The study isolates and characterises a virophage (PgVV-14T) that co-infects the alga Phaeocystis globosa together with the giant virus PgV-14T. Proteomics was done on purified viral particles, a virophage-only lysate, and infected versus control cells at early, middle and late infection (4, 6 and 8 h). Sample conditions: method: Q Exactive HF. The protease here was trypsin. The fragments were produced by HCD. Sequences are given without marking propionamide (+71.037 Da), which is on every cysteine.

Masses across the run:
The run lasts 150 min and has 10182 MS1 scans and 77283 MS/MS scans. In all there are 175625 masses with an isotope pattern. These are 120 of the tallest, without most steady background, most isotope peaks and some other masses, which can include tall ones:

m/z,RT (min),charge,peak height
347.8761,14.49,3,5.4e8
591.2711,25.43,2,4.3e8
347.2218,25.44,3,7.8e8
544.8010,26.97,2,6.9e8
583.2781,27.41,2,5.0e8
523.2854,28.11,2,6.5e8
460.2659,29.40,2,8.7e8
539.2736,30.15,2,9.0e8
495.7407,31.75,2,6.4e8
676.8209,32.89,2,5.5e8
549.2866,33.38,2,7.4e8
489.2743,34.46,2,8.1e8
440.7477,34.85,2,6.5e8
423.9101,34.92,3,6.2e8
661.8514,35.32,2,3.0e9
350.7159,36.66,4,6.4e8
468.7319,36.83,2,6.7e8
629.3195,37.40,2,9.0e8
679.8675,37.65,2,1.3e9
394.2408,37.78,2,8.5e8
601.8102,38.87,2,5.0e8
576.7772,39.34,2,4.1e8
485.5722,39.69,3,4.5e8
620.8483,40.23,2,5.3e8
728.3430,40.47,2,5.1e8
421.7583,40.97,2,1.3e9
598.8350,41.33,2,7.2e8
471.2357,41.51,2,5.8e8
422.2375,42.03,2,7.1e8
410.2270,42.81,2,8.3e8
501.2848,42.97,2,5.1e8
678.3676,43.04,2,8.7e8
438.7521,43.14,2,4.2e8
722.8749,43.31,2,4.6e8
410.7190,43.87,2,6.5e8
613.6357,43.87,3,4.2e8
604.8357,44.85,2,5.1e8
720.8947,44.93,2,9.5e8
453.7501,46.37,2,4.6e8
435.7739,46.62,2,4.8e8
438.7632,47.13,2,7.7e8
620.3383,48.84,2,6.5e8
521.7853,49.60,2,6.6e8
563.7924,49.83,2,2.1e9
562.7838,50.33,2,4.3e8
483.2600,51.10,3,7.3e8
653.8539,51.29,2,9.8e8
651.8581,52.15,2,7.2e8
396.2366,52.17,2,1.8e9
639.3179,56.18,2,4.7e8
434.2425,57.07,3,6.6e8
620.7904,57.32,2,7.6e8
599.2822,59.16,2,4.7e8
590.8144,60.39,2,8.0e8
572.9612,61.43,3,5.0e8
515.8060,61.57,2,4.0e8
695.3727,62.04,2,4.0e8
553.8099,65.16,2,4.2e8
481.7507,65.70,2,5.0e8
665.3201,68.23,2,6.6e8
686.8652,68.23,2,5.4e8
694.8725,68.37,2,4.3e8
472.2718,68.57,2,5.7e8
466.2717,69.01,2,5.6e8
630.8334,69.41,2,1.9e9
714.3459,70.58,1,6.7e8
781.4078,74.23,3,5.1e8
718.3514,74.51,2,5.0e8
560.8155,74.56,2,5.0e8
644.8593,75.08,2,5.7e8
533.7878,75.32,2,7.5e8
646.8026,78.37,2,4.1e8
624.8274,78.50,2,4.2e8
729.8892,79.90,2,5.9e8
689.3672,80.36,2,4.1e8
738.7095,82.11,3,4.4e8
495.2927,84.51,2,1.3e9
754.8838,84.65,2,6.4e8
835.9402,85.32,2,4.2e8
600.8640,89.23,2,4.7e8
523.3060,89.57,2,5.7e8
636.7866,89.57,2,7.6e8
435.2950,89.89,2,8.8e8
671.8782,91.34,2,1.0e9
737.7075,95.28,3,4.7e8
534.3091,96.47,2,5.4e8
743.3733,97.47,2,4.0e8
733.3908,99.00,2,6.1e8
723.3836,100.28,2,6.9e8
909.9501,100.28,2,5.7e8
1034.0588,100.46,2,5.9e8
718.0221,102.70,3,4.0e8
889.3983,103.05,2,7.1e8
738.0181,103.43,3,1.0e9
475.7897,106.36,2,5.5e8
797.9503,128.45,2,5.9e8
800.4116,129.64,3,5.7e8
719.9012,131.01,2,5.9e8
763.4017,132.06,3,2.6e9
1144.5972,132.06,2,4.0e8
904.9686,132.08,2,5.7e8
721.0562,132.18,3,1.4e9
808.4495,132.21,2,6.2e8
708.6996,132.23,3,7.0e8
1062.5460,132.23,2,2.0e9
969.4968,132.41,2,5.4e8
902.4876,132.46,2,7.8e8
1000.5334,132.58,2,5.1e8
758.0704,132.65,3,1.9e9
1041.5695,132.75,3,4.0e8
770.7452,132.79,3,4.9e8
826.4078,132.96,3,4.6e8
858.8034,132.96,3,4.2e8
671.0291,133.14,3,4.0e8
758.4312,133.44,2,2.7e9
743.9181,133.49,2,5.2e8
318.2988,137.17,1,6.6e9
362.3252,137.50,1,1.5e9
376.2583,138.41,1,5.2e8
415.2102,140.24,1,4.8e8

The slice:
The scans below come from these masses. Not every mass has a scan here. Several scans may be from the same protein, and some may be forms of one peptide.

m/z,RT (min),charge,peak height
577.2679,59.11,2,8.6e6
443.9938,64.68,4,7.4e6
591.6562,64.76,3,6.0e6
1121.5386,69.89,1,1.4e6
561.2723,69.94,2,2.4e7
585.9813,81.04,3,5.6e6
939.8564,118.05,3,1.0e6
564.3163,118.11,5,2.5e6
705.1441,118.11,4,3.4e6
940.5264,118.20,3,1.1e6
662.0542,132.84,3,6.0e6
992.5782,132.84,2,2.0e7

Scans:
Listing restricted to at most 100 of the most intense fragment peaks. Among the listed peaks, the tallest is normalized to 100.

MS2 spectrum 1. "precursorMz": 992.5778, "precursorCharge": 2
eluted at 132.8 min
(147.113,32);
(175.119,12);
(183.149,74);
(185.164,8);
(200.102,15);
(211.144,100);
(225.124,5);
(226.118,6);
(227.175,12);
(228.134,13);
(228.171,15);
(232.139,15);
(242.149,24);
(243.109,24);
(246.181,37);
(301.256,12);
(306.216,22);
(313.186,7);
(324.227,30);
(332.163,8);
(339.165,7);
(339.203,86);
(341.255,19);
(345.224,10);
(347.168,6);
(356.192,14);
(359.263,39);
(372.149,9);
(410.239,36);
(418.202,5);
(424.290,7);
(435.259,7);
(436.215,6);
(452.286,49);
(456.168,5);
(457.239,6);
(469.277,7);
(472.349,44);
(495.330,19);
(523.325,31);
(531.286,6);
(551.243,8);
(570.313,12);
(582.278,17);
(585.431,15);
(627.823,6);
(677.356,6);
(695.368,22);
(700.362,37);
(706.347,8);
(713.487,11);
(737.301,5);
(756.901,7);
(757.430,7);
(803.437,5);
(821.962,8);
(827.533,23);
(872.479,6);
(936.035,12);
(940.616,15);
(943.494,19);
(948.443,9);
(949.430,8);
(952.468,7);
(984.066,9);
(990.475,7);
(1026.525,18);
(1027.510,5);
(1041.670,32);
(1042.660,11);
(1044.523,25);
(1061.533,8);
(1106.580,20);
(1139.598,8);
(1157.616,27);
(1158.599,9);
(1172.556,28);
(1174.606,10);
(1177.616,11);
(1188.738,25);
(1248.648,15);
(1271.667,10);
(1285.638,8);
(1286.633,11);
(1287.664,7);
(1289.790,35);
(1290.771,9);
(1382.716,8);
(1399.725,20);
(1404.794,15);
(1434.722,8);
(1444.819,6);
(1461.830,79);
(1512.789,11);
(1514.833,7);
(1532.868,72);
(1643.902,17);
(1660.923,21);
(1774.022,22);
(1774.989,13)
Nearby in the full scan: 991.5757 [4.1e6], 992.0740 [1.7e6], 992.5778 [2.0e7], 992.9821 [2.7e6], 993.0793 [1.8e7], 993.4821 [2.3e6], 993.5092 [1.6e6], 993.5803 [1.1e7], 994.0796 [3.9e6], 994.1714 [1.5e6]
Plausible peptides:
- LPLQAGDTFTLNQILLVK: confident, 99%
From: Large ribosomal subunit protein bL21c (rpl21, R9ZU32, Phaeocystis globosa)
Annotated peaks: y1 = 147.113, a2 = 183.149, internal QA = 200.102, b2 = 211.144, internal IL = 227.175, internal LN = 228.134, y2-H2O = 228.171, internal LQ = 242.149, internal NQ = 243.109, y2 = 246.181, b3-H2O = 306.216, internal LQA = 313.186, b3 = 324.227, internal PLQ = 339.203, y3-H2O = 341.255, internal LNQ = 356.192, y3 = 359.263, internal QAGD = 372.149, internal PLQA = 410.239, a4 = 424.290, b4-NH3 = 435.259, b4 = 452.286, internal TLNQ = 457.239, internal LNQI = 469.277, y4 = 472.349, a5 = 495.330, b5 = 523.325, y5 = 585.431, b7-H2O = 677.356, b7 = 695.368, y6 = 713.487, y15-H2O++ = 821.962, y7 = 827.533, y17++ = 936.035, y8 = 940.616, b9 = 943.494, prec-NH3++ = 984.066, b10-H2O = 1026.525, b10-NH3 = 1027.510, y9 = 1041.670, b10 = 1044.523, b11-H2O = 1139.598, b11 = 1157.616, y10 = 1188.738, b12 = 1271.667, y11 = 1289.790, b13-NH3 = 1382.716, b13 = 1399.725, y12 = 1404.794, y13-NH3 = 1444.819, y13 = 1461.830, b14 = 1512.789, y14-H2O = 1514.833, y14 = 1532.868, y15-NH3 = 1643.902, y15 = 1660.923, y16 = 1774.022

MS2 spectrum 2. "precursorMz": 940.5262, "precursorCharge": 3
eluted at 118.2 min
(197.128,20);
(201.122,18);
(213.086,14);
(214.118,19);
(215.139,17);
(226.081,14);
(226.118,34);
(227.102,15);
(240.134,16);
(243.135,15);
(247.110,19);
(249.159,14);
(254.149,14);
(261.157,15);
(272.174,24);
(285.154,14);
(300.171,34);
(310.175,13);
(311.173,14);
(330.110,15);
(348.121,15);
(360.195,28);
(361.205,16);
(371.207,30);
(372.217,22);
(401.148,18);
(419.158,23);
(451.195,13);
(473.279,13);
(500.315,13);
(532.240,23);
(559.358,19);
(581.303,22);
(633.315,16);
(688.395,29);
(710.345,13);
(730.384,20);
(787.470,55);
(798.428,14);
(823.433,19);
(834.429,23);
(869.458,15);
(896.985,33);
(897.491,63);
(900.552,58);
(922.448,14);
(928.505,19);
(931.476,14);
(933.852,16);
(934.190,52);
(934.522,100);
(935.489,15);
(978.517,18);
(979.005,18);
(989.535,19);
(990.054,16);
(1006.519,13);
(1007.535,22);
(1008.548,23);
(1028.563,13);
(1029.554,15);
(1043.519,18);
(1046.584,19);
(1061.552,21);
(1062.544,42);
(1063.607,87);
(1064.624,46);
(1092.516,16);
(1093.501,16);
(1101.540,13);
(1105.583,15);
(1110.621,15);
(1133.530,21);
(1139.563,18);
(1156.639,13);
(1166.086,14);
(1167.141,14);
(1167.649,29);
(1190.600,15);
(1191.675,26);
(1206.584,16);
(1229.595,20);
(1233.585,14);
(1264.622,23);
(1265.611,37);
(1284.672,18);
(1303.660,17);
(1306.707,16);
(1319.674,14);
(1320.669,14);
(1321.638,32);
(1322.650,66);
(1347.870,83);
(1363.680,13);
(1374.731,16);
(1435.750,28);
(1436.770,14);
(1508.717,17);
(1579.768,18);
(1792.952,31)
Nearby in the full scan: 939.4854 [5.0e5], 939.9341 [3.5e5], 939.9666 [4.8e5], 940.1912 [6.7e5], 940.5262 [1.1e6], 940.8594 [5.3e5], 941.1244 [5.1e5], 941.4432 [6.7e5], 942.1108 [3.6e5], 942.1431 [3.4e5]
Plausible peptides:
- QNNKLELGKPFLEDKYIVEATVLR selected as M+2: probable, 85%
- another sequence or form: unlikely, 15%
From: Large ribosomal subunit protein bL21c (rpl21, R9ZU32, Phaeocystis globosa)
Annotated peaks: b2-NH3 = 226.081, y5 = 559.358, b5-NH3 = 581.303, y6 = 688.395, b6-NH3 = 710.345, y7 = 787.470, b7-NH3 = 823.433, b15-NH3++ = 869.458, y15++ = 896.985, b8 = 897.491, y8 = 900.552, prec-H2O+++ = 933.852, prec-NH3+++ = 934.190, prec-NH3+++ iso1 = 934.522, y17++ = 989.535, b17-NH3++ = 1007.535, b9-NH3 = 1008.548, y9-NH3 = 1046.584, y9 = 1063.607, b10-NH3 = 1105.583, y19++ = 1110.621, b20-H2O++ = 1156.639, y20++ = 1167.141, y20++ iso1 = 1167.649, y11 = 1306.707, y12 = 1435.750, y15 = 1792.952

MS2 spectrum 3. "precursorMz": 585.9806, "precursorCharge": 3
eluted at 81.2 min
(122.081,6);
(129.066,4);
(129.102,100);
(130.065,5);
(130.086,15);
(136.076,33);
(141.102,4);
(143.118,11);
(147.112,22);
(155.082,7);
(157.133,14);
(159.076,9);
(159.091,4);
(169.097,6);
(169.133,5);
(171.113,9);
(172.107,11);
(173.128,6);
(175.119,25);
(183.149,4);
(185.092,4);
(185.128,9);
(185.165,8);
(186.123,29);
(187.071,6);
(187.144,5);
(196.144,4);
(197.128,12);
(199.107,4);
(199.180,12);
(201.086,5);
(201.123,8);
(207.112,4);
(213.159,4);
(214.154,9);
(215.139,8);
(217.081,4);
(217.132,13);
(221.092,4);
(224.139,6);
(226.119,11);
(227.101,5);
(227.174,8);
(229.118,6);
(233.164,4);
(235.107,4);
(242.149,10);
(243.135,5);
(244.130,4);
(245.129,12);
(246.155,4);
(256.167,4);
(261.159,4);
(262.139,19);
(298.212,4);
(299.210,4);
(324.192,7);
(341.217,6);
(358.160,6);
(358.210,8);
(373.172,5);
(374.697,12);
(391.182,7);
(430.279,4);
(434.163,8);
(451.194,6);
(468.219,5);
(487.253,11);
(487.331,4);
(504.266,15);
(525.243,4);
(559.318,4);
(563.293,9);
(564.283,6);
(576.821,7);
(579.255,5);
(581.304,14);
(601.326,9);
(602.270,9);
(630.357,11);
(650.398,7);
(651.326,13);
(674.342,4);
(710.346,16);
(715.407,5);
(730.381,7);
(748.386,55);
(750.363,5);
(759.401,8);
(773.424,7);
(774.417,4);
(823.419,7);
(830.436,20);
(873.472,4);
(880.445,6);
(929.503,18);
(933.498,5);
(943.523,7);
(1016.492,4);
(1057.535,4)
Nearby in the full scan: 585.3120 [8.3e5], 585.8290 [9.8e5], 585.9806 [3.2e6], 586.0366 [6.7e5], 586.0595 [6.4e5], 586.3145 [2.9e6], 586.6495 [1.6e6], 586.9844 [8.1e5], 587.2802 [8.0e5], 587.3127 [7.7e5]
Plausible peptides:
- (-17.03)-QNNKLELGKPFLEDK: confident, 99%
From: Large ribosomal subunit protein bL21c (rpl21, R9ZU32, Phaeocystis globosa)
Annotated peaks: y1-H2O = 129.102, y1-NH3 = 130.086, y1 = 147.112, y2-H2O = 244.130, y2 = 262.139, internal LGK = 299.210, internal LED = 358.160, internal PFL = 358.210, y3-H2O = 373.172, y6++ = 374.697, y3 = 391.182, b4-NH3 = 451.194, b4 = 468.219, internal PFLE = 487.253, y4 = 504.266, b5-H2O = 563.293, b5-NH3 = 564.283, b5 = 581.304, y5 = 651.326, b6 = 710.346, y6-H2O = 730.381, y6 = 748.386, b8 = 880.445, y8 = 933.498

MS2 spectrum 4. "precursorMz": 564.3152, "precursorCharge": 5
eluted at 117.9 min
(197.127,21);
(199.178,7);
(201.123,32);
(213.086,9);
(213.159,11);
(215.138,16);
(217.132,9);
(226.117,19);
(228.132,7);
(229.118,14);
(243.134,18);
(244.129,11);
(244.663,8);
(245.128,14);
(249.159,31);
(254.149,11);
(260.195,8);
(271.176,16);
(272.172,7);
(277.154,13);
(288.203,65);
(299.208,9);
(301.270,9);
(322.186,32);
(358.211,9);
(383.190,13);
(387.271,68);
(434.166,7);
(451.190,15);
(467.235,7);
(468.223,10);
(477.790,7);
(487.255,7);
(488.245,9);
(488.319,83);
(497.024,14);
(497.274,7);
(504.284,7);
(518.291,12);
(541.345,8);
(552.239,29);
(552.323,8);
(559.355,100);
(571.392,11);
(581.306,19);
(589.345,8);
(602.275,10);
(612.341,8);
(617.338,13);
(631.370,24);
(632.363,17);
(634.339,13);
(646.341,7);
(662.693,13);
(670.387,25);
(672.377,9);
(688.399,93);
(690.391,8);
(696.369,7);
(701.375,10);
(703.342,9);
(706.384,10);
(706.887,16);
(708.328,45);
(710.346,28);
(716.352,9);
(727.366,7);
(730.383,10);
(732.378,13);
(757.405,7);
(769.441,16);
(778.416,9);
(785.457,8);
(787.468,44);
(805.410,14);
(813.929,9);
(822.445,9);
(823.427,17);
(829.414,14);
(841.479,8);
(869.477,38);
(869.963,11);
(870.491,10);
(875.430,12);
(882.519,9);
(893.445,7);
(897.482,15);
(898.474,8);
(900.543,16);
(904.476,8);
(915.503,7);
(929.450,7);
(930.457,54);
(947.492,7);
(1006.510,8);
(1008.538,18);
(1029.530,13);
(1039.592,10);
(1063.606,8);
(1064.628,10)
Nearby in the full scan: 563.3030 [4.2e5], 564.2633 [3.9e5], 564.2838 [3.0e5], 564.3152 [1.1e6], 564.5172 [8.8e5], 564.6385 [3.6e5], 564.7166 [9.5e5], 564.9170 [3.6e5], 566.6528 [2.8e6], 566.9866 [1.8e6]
Plausible peptides:
- QNNKLELGKPFLEDKYIVEATVLR: probable, 90%
From: Large ribosomal subunit protein bL21c (rpl21, R9ZU32, Phaeocystis globosa)
Annotated peaks: internal TV = 201.123, internal IV = 213.159, internal LE-CO = 215.138, internal PF-CO = 217.132, internal VE = 229.118, internal LE = 243.134, internal DK = 244.129, y4++ = 244.663, internal PF = 245.128, internal YI-CO = 249.159, y2-NH3 = 271.176, internal YI = 277.154, y2 = 288.203, internal LGK = 299.208, internal PFL = 358.211, y3 = 387.271, b4-H2O = 467.235, b4-NH3 = 468.223, internal PFLE = 487.255, y4 = 488.319, b9-H2O++ = 504.284, y5-H2O = 541.345, y5 = 559.355, b5-NH3 = 581.306, y6-H2O = 670.387, y6 = 688.399, b6-NH3 = 710.346, b6 = 727.366, y7 = 787.468, b14-NH3++ = 805.410, b14++ = 813.929, b7-H2O = 822.445, b7-NH3 = 823.427, b8 = 897.482, y8 = 900.543, b9-NH3 = 1008.538, y9 = 1063.606

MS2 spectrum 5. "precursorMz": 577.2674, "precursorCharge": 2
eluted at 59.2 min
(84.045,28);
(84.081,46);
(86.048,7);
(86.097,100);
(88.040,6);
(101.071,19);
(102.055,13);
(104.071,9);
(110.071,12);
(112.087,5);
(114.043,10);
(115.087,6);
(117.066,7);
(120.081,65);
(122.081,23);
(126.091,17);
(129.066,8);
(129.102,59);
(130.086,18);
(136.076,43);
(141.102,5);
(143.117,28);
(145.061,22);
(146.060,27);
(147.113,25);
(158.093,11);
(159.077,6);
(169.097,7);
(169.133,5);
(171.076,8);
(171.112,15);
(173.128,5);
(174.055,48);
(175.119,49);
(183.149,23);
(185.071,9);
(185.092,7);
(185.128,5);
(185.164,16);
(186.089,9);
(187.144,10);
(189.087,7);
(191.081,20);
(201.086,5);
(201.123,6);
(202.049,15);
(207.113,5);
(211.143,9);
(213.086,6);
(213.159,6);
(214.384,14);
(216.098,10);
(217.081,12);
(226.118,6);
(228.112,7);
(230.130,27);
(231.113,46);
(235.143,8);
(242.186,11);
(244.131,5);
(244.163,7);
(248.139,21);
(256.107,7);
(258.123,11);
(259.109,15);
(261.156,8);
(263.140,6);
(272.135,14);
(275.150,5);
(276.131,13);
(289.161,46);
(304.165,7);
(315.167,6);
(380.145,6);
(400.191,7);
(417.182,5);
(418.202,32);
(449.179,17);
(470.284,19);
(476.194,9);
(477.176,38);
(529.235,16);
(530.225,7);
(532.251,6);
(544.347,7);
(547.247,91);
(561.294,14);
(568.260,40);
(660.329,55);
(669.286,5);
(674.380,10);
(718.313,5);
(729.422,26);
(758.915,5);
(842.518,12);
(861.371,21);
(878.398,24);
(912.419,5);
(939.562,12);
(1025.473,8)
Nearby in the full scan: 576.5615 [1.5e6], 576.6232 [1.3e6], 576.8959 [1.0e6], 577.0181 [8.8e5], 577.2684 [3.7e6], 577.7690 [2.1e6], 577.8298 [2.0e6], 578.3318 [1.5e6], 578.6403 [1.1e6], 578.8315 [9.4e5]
Plausible peptides:
- QFW(+31.99)IEENR: probable, 90%
From: Large ribosomal subunit protein bL21c (rpl21, R9ZU32, Phaeocystis globosa)
Annotated peaks: imm(E-H2O) = 84.045, imm(L/I) = 86.097, a1 = 101.071, imm(E) = 102.055, imm(R-NH3) = 112.087, imm(F) = 120.081, y1-NH3 = 158.093, y1 = 175.119, a2 = 248.139, b2-H2O = 258.123, b2-NH3 = 259.109, y2-NH3 = 272.135, b2 = 276.131, y2 = 289.161, y3-H2O = 400.191, y3 = 418.202, b3-H2O = 476.194, b3-NH3 = 477.176, y4-H2O = 529.235, y4-NH3 = 530.225, y4 = 547.247, prec-H2O++ = 568.260, y5 = 660.329, b5-H2O = 718.313, y6-NH3 = 861.371, y6 = 878.398, y7 = 1025.473

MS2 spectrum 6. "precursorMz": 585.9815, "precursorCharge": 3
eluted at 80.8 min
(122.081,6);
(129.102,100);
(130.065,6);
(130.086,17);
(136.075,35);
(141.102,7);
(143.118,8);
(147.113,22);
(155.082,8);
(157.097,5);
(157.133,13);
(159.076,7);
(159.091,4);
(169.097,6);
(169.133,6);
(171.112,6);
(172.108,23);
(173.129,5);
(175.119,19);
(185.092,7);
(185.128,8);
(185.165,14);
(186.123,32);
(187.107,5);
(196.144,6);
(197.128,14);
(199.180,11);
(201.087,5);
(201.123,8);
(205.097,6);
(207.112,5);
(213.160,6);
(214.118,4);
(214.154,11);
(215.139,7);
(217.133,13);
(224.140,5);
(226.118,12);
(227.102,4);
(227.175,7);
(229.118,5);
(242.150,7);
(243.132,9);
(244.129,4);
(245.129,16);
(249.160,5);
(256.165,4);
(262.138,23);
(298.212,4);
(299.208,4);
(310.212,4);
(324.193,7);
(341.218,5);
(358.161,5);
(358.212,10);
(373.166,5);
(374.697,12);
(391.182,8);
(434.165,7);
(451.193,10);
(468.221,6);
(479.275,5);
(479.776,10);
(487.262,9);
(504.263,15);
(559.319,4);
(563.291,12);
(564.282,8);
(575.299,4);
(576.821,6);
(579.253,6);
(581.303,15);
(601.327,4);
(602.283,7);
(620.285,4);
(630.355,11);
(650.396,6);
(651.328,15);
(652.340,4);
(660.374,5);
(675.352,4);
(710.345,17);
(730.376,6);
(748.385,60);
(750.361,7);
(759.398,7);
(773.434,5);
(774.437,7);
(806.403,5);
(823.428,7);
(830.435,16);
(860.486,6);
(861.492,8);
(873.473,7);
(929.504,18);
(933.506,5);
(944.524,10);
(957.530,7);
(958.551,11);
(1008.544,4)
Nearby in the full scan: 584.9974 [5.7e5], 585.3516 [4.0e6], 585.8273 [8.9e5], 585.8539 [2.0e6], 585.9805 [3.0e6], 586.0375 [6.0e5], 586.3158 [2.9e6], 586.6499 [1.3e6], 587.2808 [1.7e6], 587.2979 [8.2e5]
Same precursor as scan 3 and at about the same time. Shared peaks include scan 3's y1, y2, y3, y4, y5, y6, y6++ and y8.
Plausible peptides:
- (-17.03)-QNNKLELGKPFLEDK: confident, 99%
From: Large ribosomal subunit protein bL21c (rpl21, R9ZU32, Phaeocystis globosa)
Annotated peaks: y1-H2O = 129.102, y1-NH3 = 130.086, y1 = 147.113, y2-H2O = 244.129, y2 = 262.138, internal LGK = 299.208, internal LED = 358.161, internal PFL = 358.212, y6++ = 374.697, y3 = 391.182, b4-NH3 = 451.193, b4 = 468.221, y4 = 504.263, b5-H2O = 563.291, b5-NH3 = 564.282, b5 = 581.303, internal PFLED = 602.283, y5 = 651.328, b6 = 710.345, y6-H2O = 730.376, y6 = 748.385, b7-NH3 = 806.403, b7 = 823.428, y8 = 933.506, b9 = 1008.544

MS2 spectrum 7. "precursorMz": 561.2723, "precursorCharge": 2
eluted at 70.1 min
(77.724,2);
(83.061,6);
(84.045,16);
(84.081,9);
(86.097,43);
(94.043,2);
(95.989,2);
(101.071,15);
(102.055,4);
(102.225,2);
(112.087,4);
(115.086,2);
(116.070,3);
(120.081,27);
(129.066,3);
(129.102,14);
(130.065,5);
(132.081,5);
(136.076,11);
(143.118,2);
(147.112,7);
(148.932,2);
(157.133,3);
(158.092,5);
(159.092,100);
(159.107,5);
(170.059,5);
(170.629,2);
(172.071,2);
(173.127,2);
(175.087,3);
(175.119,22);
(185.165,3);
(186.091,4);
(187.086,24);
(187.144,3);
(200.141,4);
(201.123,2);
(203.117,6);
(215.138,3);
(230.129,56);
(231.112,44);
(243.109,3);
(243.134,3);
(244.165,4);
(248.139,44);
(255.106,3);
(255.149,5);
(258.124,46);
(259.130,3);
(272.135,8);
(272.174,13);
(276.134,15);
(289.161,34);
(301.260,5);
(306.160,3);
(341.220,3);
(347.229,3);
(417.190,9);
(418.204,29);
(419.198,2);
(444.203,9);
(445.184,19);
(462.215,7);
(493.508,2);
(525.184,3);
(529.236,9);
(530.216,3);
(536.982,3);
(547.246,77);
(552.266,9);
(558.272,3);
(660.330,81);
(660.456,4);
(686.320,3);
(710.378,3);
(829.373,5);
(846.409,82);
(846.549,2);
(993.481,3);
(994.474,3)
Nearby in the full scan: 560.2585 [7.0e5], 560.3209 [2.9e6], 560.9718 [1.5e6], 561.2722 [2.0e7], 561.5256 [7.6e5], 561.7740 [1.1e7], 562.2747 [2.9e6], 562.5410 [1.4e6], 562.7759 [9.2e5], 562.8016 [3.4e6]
Against scan 5, this peptide measures about 31.99 Da lighter. Shared peaks include scan 5's b2, y1, y2, y3, y4 and y5. Shifted by that mass: that scan's y6 to 846.409, y7 to 993.481.
Plausible peptides:
- QFWIEENR: confident, 99%
From: Large ribosomal subunit protein bL21c (rpl21, R9ZU32, Phaeocystis globosa)
Annotated peaks: imm(E-H2O) = 84.045, imm(L/I) = 86.097, a1 = 101.071, imm(E) = 102.055, imm(R-NH3) = 112.087, imm(F) = 120.081, y1-NH3 = 158.092, imm(W) = 159.092, y1 = 175.119, internal IE-CO = 215.138, internal IE = 243.134, a2 = 248.139, b2-H2O = 258.124, y2-NH3 = 272.135, b2 = 276.134, y2 = 289.161, y3 = 418.204, b3-H2O = 444.203, b3-NH3 = 445.184, b3 = 462.215, y4-H2O = 529.236, y4-NH3 = 530.216, y4 = 547.246, prec-H2O++ = 552.266, b4-NH3 = 558.272, y5 = 660.330, y6 = 846.409, y7 = 993.481

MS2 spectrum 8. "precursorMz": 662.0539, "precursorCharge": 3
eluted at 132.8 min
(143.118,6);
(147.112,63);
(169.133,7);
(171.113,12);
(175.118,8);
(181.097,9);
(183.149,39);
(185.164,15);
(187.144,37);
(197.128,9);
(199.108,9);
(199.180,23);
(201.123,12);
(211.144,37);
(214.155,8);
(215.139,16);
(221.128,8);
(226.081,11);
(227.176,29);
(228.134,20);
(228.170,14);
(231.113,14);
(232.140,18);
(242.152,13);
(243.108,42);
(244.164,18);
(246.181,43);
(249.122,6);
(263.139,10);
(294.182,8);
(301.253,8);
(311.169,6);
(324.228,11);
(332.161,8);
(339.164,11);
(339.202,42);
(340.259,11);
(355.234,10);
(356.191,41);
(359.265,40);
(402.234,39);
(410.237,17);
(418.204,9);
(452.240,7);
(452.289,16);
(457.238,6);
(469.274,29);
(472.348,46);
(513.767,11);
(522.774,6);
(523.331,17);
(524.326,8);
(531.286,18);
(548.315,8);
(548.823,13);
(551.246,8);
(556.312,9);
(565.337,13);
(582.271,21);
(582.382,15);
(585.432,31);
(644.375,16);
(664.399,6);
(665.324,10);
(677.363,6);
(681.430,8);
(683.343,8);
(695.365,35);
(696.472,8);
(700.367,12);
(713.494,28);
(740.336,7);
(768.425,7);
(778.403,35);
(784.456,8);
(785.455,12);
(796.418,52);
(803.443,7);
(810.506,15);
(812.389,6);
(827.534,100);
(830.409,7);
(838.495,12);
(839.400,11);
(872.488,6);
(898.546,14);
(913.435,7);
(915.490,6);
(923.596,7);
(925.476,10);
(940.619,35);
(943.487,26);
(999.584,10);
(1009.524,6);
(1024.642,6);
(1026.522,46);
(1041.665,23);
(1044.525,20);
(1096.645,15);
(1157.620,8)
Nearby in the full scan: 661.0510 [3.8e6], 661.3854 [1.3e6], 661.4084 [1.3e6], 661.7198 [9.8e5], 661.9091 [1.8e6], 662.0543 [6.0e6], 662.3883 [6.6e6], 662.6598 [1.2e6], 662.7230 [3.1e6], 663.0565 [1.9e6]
Same neutral mass as scan 1, at another charge and at about the same time. Recurring here: that scan's y2, y3, y4, y5, y6, y7, y8 and y9.
Plausible peptides:
- LPLQAGDTFTLNQILLVK: confident, 98%
From: Large ribosomal subunit protein bL21c (rpl21, R9ZU32, Phaeocystis globosa)
Annotated peaks: y1 = 147.112, a2 = 183.149, internal TL-CO = 187.144, internal TL-H2O = 197.128, internal IL-CO = 199.180, b2 = 211.144, internal LQ-CO = 214.155, internal TL = 215.139, internal TF-CO = 221.128, internal IL = 227.176, internal LN = 228.134, y2-H2O = 228.170, internal TF-H2O = 231.113, internal LQ = 242.152, internal NQ = 243.108, y2 = 246.181, internal TF = 249.122, b3 = 324.228, internal PLQ = 339.202, internal ILL = 340.259, internal QIL = 355.234, internal LNQ = 356.191, y3 = 359.265, internal PLQA = 410.237, b4 = 452.289, internal TLNQ = 457.238, internal LNQI = 469.274, y4 = 472.348, y5 = 585.432, b7-H2O = 677.363, b7 = 695.365, y6 = 713.494, a8 = 768.425, b8-H2O = 778.403, b8 = 796.418, y7-NH3 = 810.506, y7 = 827.534, a9 = 915.490, y8-NH3 = 923.596, b9-H2O = 925.476, y8 = 940.619, b9 = 943.487, y9-NH3 = 1024.642, b10-H2O = 1026.522, y9 = 1041.665, b10 = 1044.525, b11 = 1157.620

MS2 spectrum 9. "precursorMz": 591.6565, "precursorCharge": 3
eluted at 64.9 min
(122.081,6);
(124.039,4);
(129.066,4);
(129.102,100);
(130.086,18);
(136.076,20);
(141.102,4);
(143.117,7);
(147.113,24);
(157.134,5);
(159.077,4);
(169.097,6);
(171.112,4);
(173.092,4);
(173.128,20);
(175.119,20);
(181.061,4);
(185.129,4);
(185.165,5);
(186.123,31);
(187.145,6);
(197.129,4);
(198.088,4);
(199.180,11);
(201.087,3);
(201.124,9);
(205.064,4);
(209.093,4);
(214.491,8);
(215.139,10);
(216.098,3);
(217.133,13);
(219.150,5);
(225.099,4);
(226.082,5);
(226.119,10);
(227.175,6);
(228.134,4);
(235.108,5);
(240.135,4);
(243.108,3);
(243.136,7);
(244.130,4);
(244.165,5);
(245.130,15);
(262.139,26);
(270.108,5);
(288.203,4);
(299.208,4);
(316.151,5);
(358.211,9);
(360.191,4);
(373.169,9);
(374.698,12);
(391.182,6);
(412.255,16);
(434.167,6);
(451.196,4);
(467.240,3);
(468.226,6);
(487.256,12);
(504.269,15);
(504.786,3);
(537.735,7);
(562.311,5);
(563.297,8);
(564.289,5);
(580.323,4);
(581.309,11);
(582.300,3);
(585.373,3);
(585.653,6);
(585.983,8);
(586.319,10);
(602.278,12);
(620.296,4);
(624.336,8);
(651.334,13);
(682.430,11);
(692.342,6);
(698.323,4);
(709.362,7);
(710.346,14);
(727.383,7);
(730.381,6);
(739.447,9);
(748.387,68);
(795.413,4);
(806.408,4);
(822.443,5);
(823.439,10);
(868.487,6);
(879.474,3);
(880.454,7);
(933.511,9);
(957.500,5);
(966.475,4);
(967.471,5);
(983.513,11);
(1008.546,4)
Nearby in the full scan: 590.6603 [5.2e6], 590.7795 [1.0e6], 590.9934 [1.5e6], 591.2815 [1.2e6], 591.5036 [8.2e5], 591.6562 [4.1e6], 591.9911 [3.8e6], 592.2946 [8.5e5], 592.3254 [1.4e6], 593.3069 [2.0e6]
Relative to scan 6, the neutral mass is about 17.03 Da heavier. Recurring here: scan 6's y1, y2, y3, y4, y5, y6, y6++ and y8. Shifted by that mass: scan 6's b6 to 727.383.
Plausible peptides:
- QNNKLELGKPFLEDK: confident, 99%
From: Large ribosomal subunit protein bL21c (rpl21, R9ZU32, Phaeocystis globosa)
Annotated peaks: y1-H2O = 129.102, y1-NH3 = 130.086, y1 = 147.113, b2-H2O = 225.099, b2-NH3 = 226.082, b2 = 243.108, y2-H2O = 244.130, y2 = 262.139, internal LGK = 299.208, internal PFL = 358.211, y3-H2O = 373.169, y6++ = 374.698, y3 = 391.182, b4-H2O = 467.240, b4-NH3 = 468.226, internal PFLE = 487.256, y4 = 504.269, b5-H2O = 580.323, b5-NH3 = 581.309, prec-H2O+++ = 585.653, prec-NH3+++ = 585.983, prec-NH3+++ iso1 = 586.319, internal PFLED = 602.278, y5 = 651.334, b6-H2O = 709.362, b6-NH3 = 710.346, b6 = 727.383, y6-H2O = 730.381, y6 = 748.387, b7-H2O = 822.443, b7-NH3 = 823.439, b8-H2O = 879.474, b8-NH3 = 880.454, y8 = 933.511, b9-NH3 = 1008.546

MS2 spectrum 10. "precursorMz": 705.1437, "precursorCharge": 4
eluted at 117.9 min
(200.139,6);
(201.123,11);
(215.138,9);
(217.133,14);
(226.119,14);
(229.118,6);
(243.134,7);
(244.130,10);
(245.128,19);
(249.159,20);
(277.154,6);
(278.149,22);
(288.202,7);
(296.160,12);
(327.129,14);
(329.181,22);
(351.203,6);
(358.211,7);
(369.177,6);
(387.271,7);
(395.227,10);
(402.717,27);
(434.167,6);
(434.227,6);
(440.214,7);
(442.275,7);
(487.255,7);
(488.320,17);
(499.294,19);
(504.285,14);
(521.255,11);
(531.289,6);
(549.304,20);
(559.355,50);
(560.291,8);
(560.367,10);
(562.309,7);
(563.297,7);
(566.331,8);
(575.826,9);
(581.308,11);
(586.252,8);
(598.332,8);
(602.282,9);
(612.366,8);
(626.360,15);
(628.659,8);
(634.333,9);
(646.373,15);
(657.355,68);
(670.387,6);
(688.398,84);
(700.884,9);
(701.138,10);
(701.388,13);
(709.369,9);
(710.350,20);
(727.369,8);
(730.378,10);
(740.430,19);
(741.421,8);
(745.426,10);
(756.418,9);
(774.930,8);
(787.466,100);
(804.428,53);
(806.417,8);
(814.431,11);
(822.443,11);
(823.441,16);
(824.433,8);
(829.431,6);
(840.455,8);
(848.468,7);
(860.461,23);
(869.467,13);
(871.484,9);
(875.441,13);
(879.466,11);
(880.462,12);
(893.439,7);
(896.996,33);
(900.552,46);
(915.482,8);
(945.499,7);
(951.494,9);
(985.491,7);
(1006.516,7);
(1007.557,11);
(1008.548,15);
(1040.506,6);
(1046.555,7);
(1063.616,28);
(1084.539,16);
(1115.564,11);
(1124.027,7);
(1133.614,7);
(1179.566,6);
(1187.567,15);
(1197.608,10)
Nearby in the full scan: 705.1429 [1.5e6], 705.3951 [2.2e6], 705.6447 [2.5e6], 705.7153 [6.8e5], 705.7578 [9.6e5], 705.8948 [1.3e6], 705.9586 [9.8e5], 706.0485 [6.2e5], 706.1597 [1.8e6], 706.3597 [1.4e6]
The same neutral mass as scan 4, in a different charge state and at about the same time. The peaks in common include that scan's y2, y3, y4, y5, y6, y7, y8 and y9.
Plausible peptides:
- QNNKLELGKPFLEDKYIVEATVLR: confident, 99%
From: Large ribosomal subunit protein bL21c (rpl21, R9ZU32, Phaeocystis globosa)
Annotated peaks: internal TV = 201.123, internal LE-CO = 215.138, internal PF-CO = 217.133, internal VE = 229.118, internal LE = 243.134, internal DK = 244.130, internal PF = 245.128, internal YI-CO = 249.159, internal YI = 277.154, y2 = 288.202, internal PFL = 358.211, y3 = 387.271, internal PFLE = 487.255, y4 = 488.320, b9-H2O++ = 504.285, y5 = 559.355, b5-NH3 = 581.308, b5 = 598.332, internal PFLED = 602.282, y6-H2O = 670.387, y6 = 688.398, prec-NH3++++ = 700.884, prec-NH3++++ iso1 = 701.138, prec-NH3++++ iso2 = 701.388, b6-H2O = 709.369, b6-NH3 = 710.350, b6 = 727.369, internal PFLEDK = 730.378, b13++ = 756.418, y13++ = 774.930, y7 = 787.466, b7-H2O = 822.443, b7 = 840.455, y14++ = 848.468, b15-NH3++ = 869.467, b8-H2O = 879.466, y15++ = 896.996, y8 = 900.552, b9-H2O = 1007.557, b9-NH3 = 1008.548, y9 = 1063.616

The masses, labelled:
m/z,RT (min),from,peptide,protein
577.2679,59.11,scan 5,QFW(+31.99)IEENR,rpl21
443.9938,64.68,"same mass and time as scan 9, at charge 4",QNNKLELGKPFLEDK,rpl21
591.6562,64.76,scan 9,QNNKLELGKPFLEDK,rpl21
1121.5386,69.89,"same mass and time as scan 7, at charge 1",QFWIEENR,rpl21
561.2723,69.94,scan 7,QFWIEENR,rpl21
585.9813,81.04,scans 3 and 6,(-17.03)-QNNKLELGKPFLEDK,rpl21
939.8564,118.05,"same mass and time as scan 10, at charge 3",QNNKLELGKPFLEDKYIVEATVLR,rpl21
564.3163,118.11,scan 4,QNNKLELGKPFLEDKYIVEATVLR,rpl21
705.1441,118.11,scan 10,QNNKLELGKPFLEDKYIVEATVLR,rpl21
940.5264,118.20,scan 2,QNNKLELGKPFLEDKYIVEATVLR selected as M+2,rpl21
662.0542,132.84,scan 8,LPLQAGDTFTLNQILLVK,rpl21
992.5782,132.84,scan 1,LPLQAGDTFTLNQILLVK,rpl21

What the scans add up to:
- Scans 1, 2, 3, 4, 5, 6, 7, 8, 9 and 10: 4 peptides of Large ribosomal subunit protein bL21c (rpl21, R9ZU32, Phaeocystis globosa). These scans cover residues 13-20 and 27-68 of its 116 residues.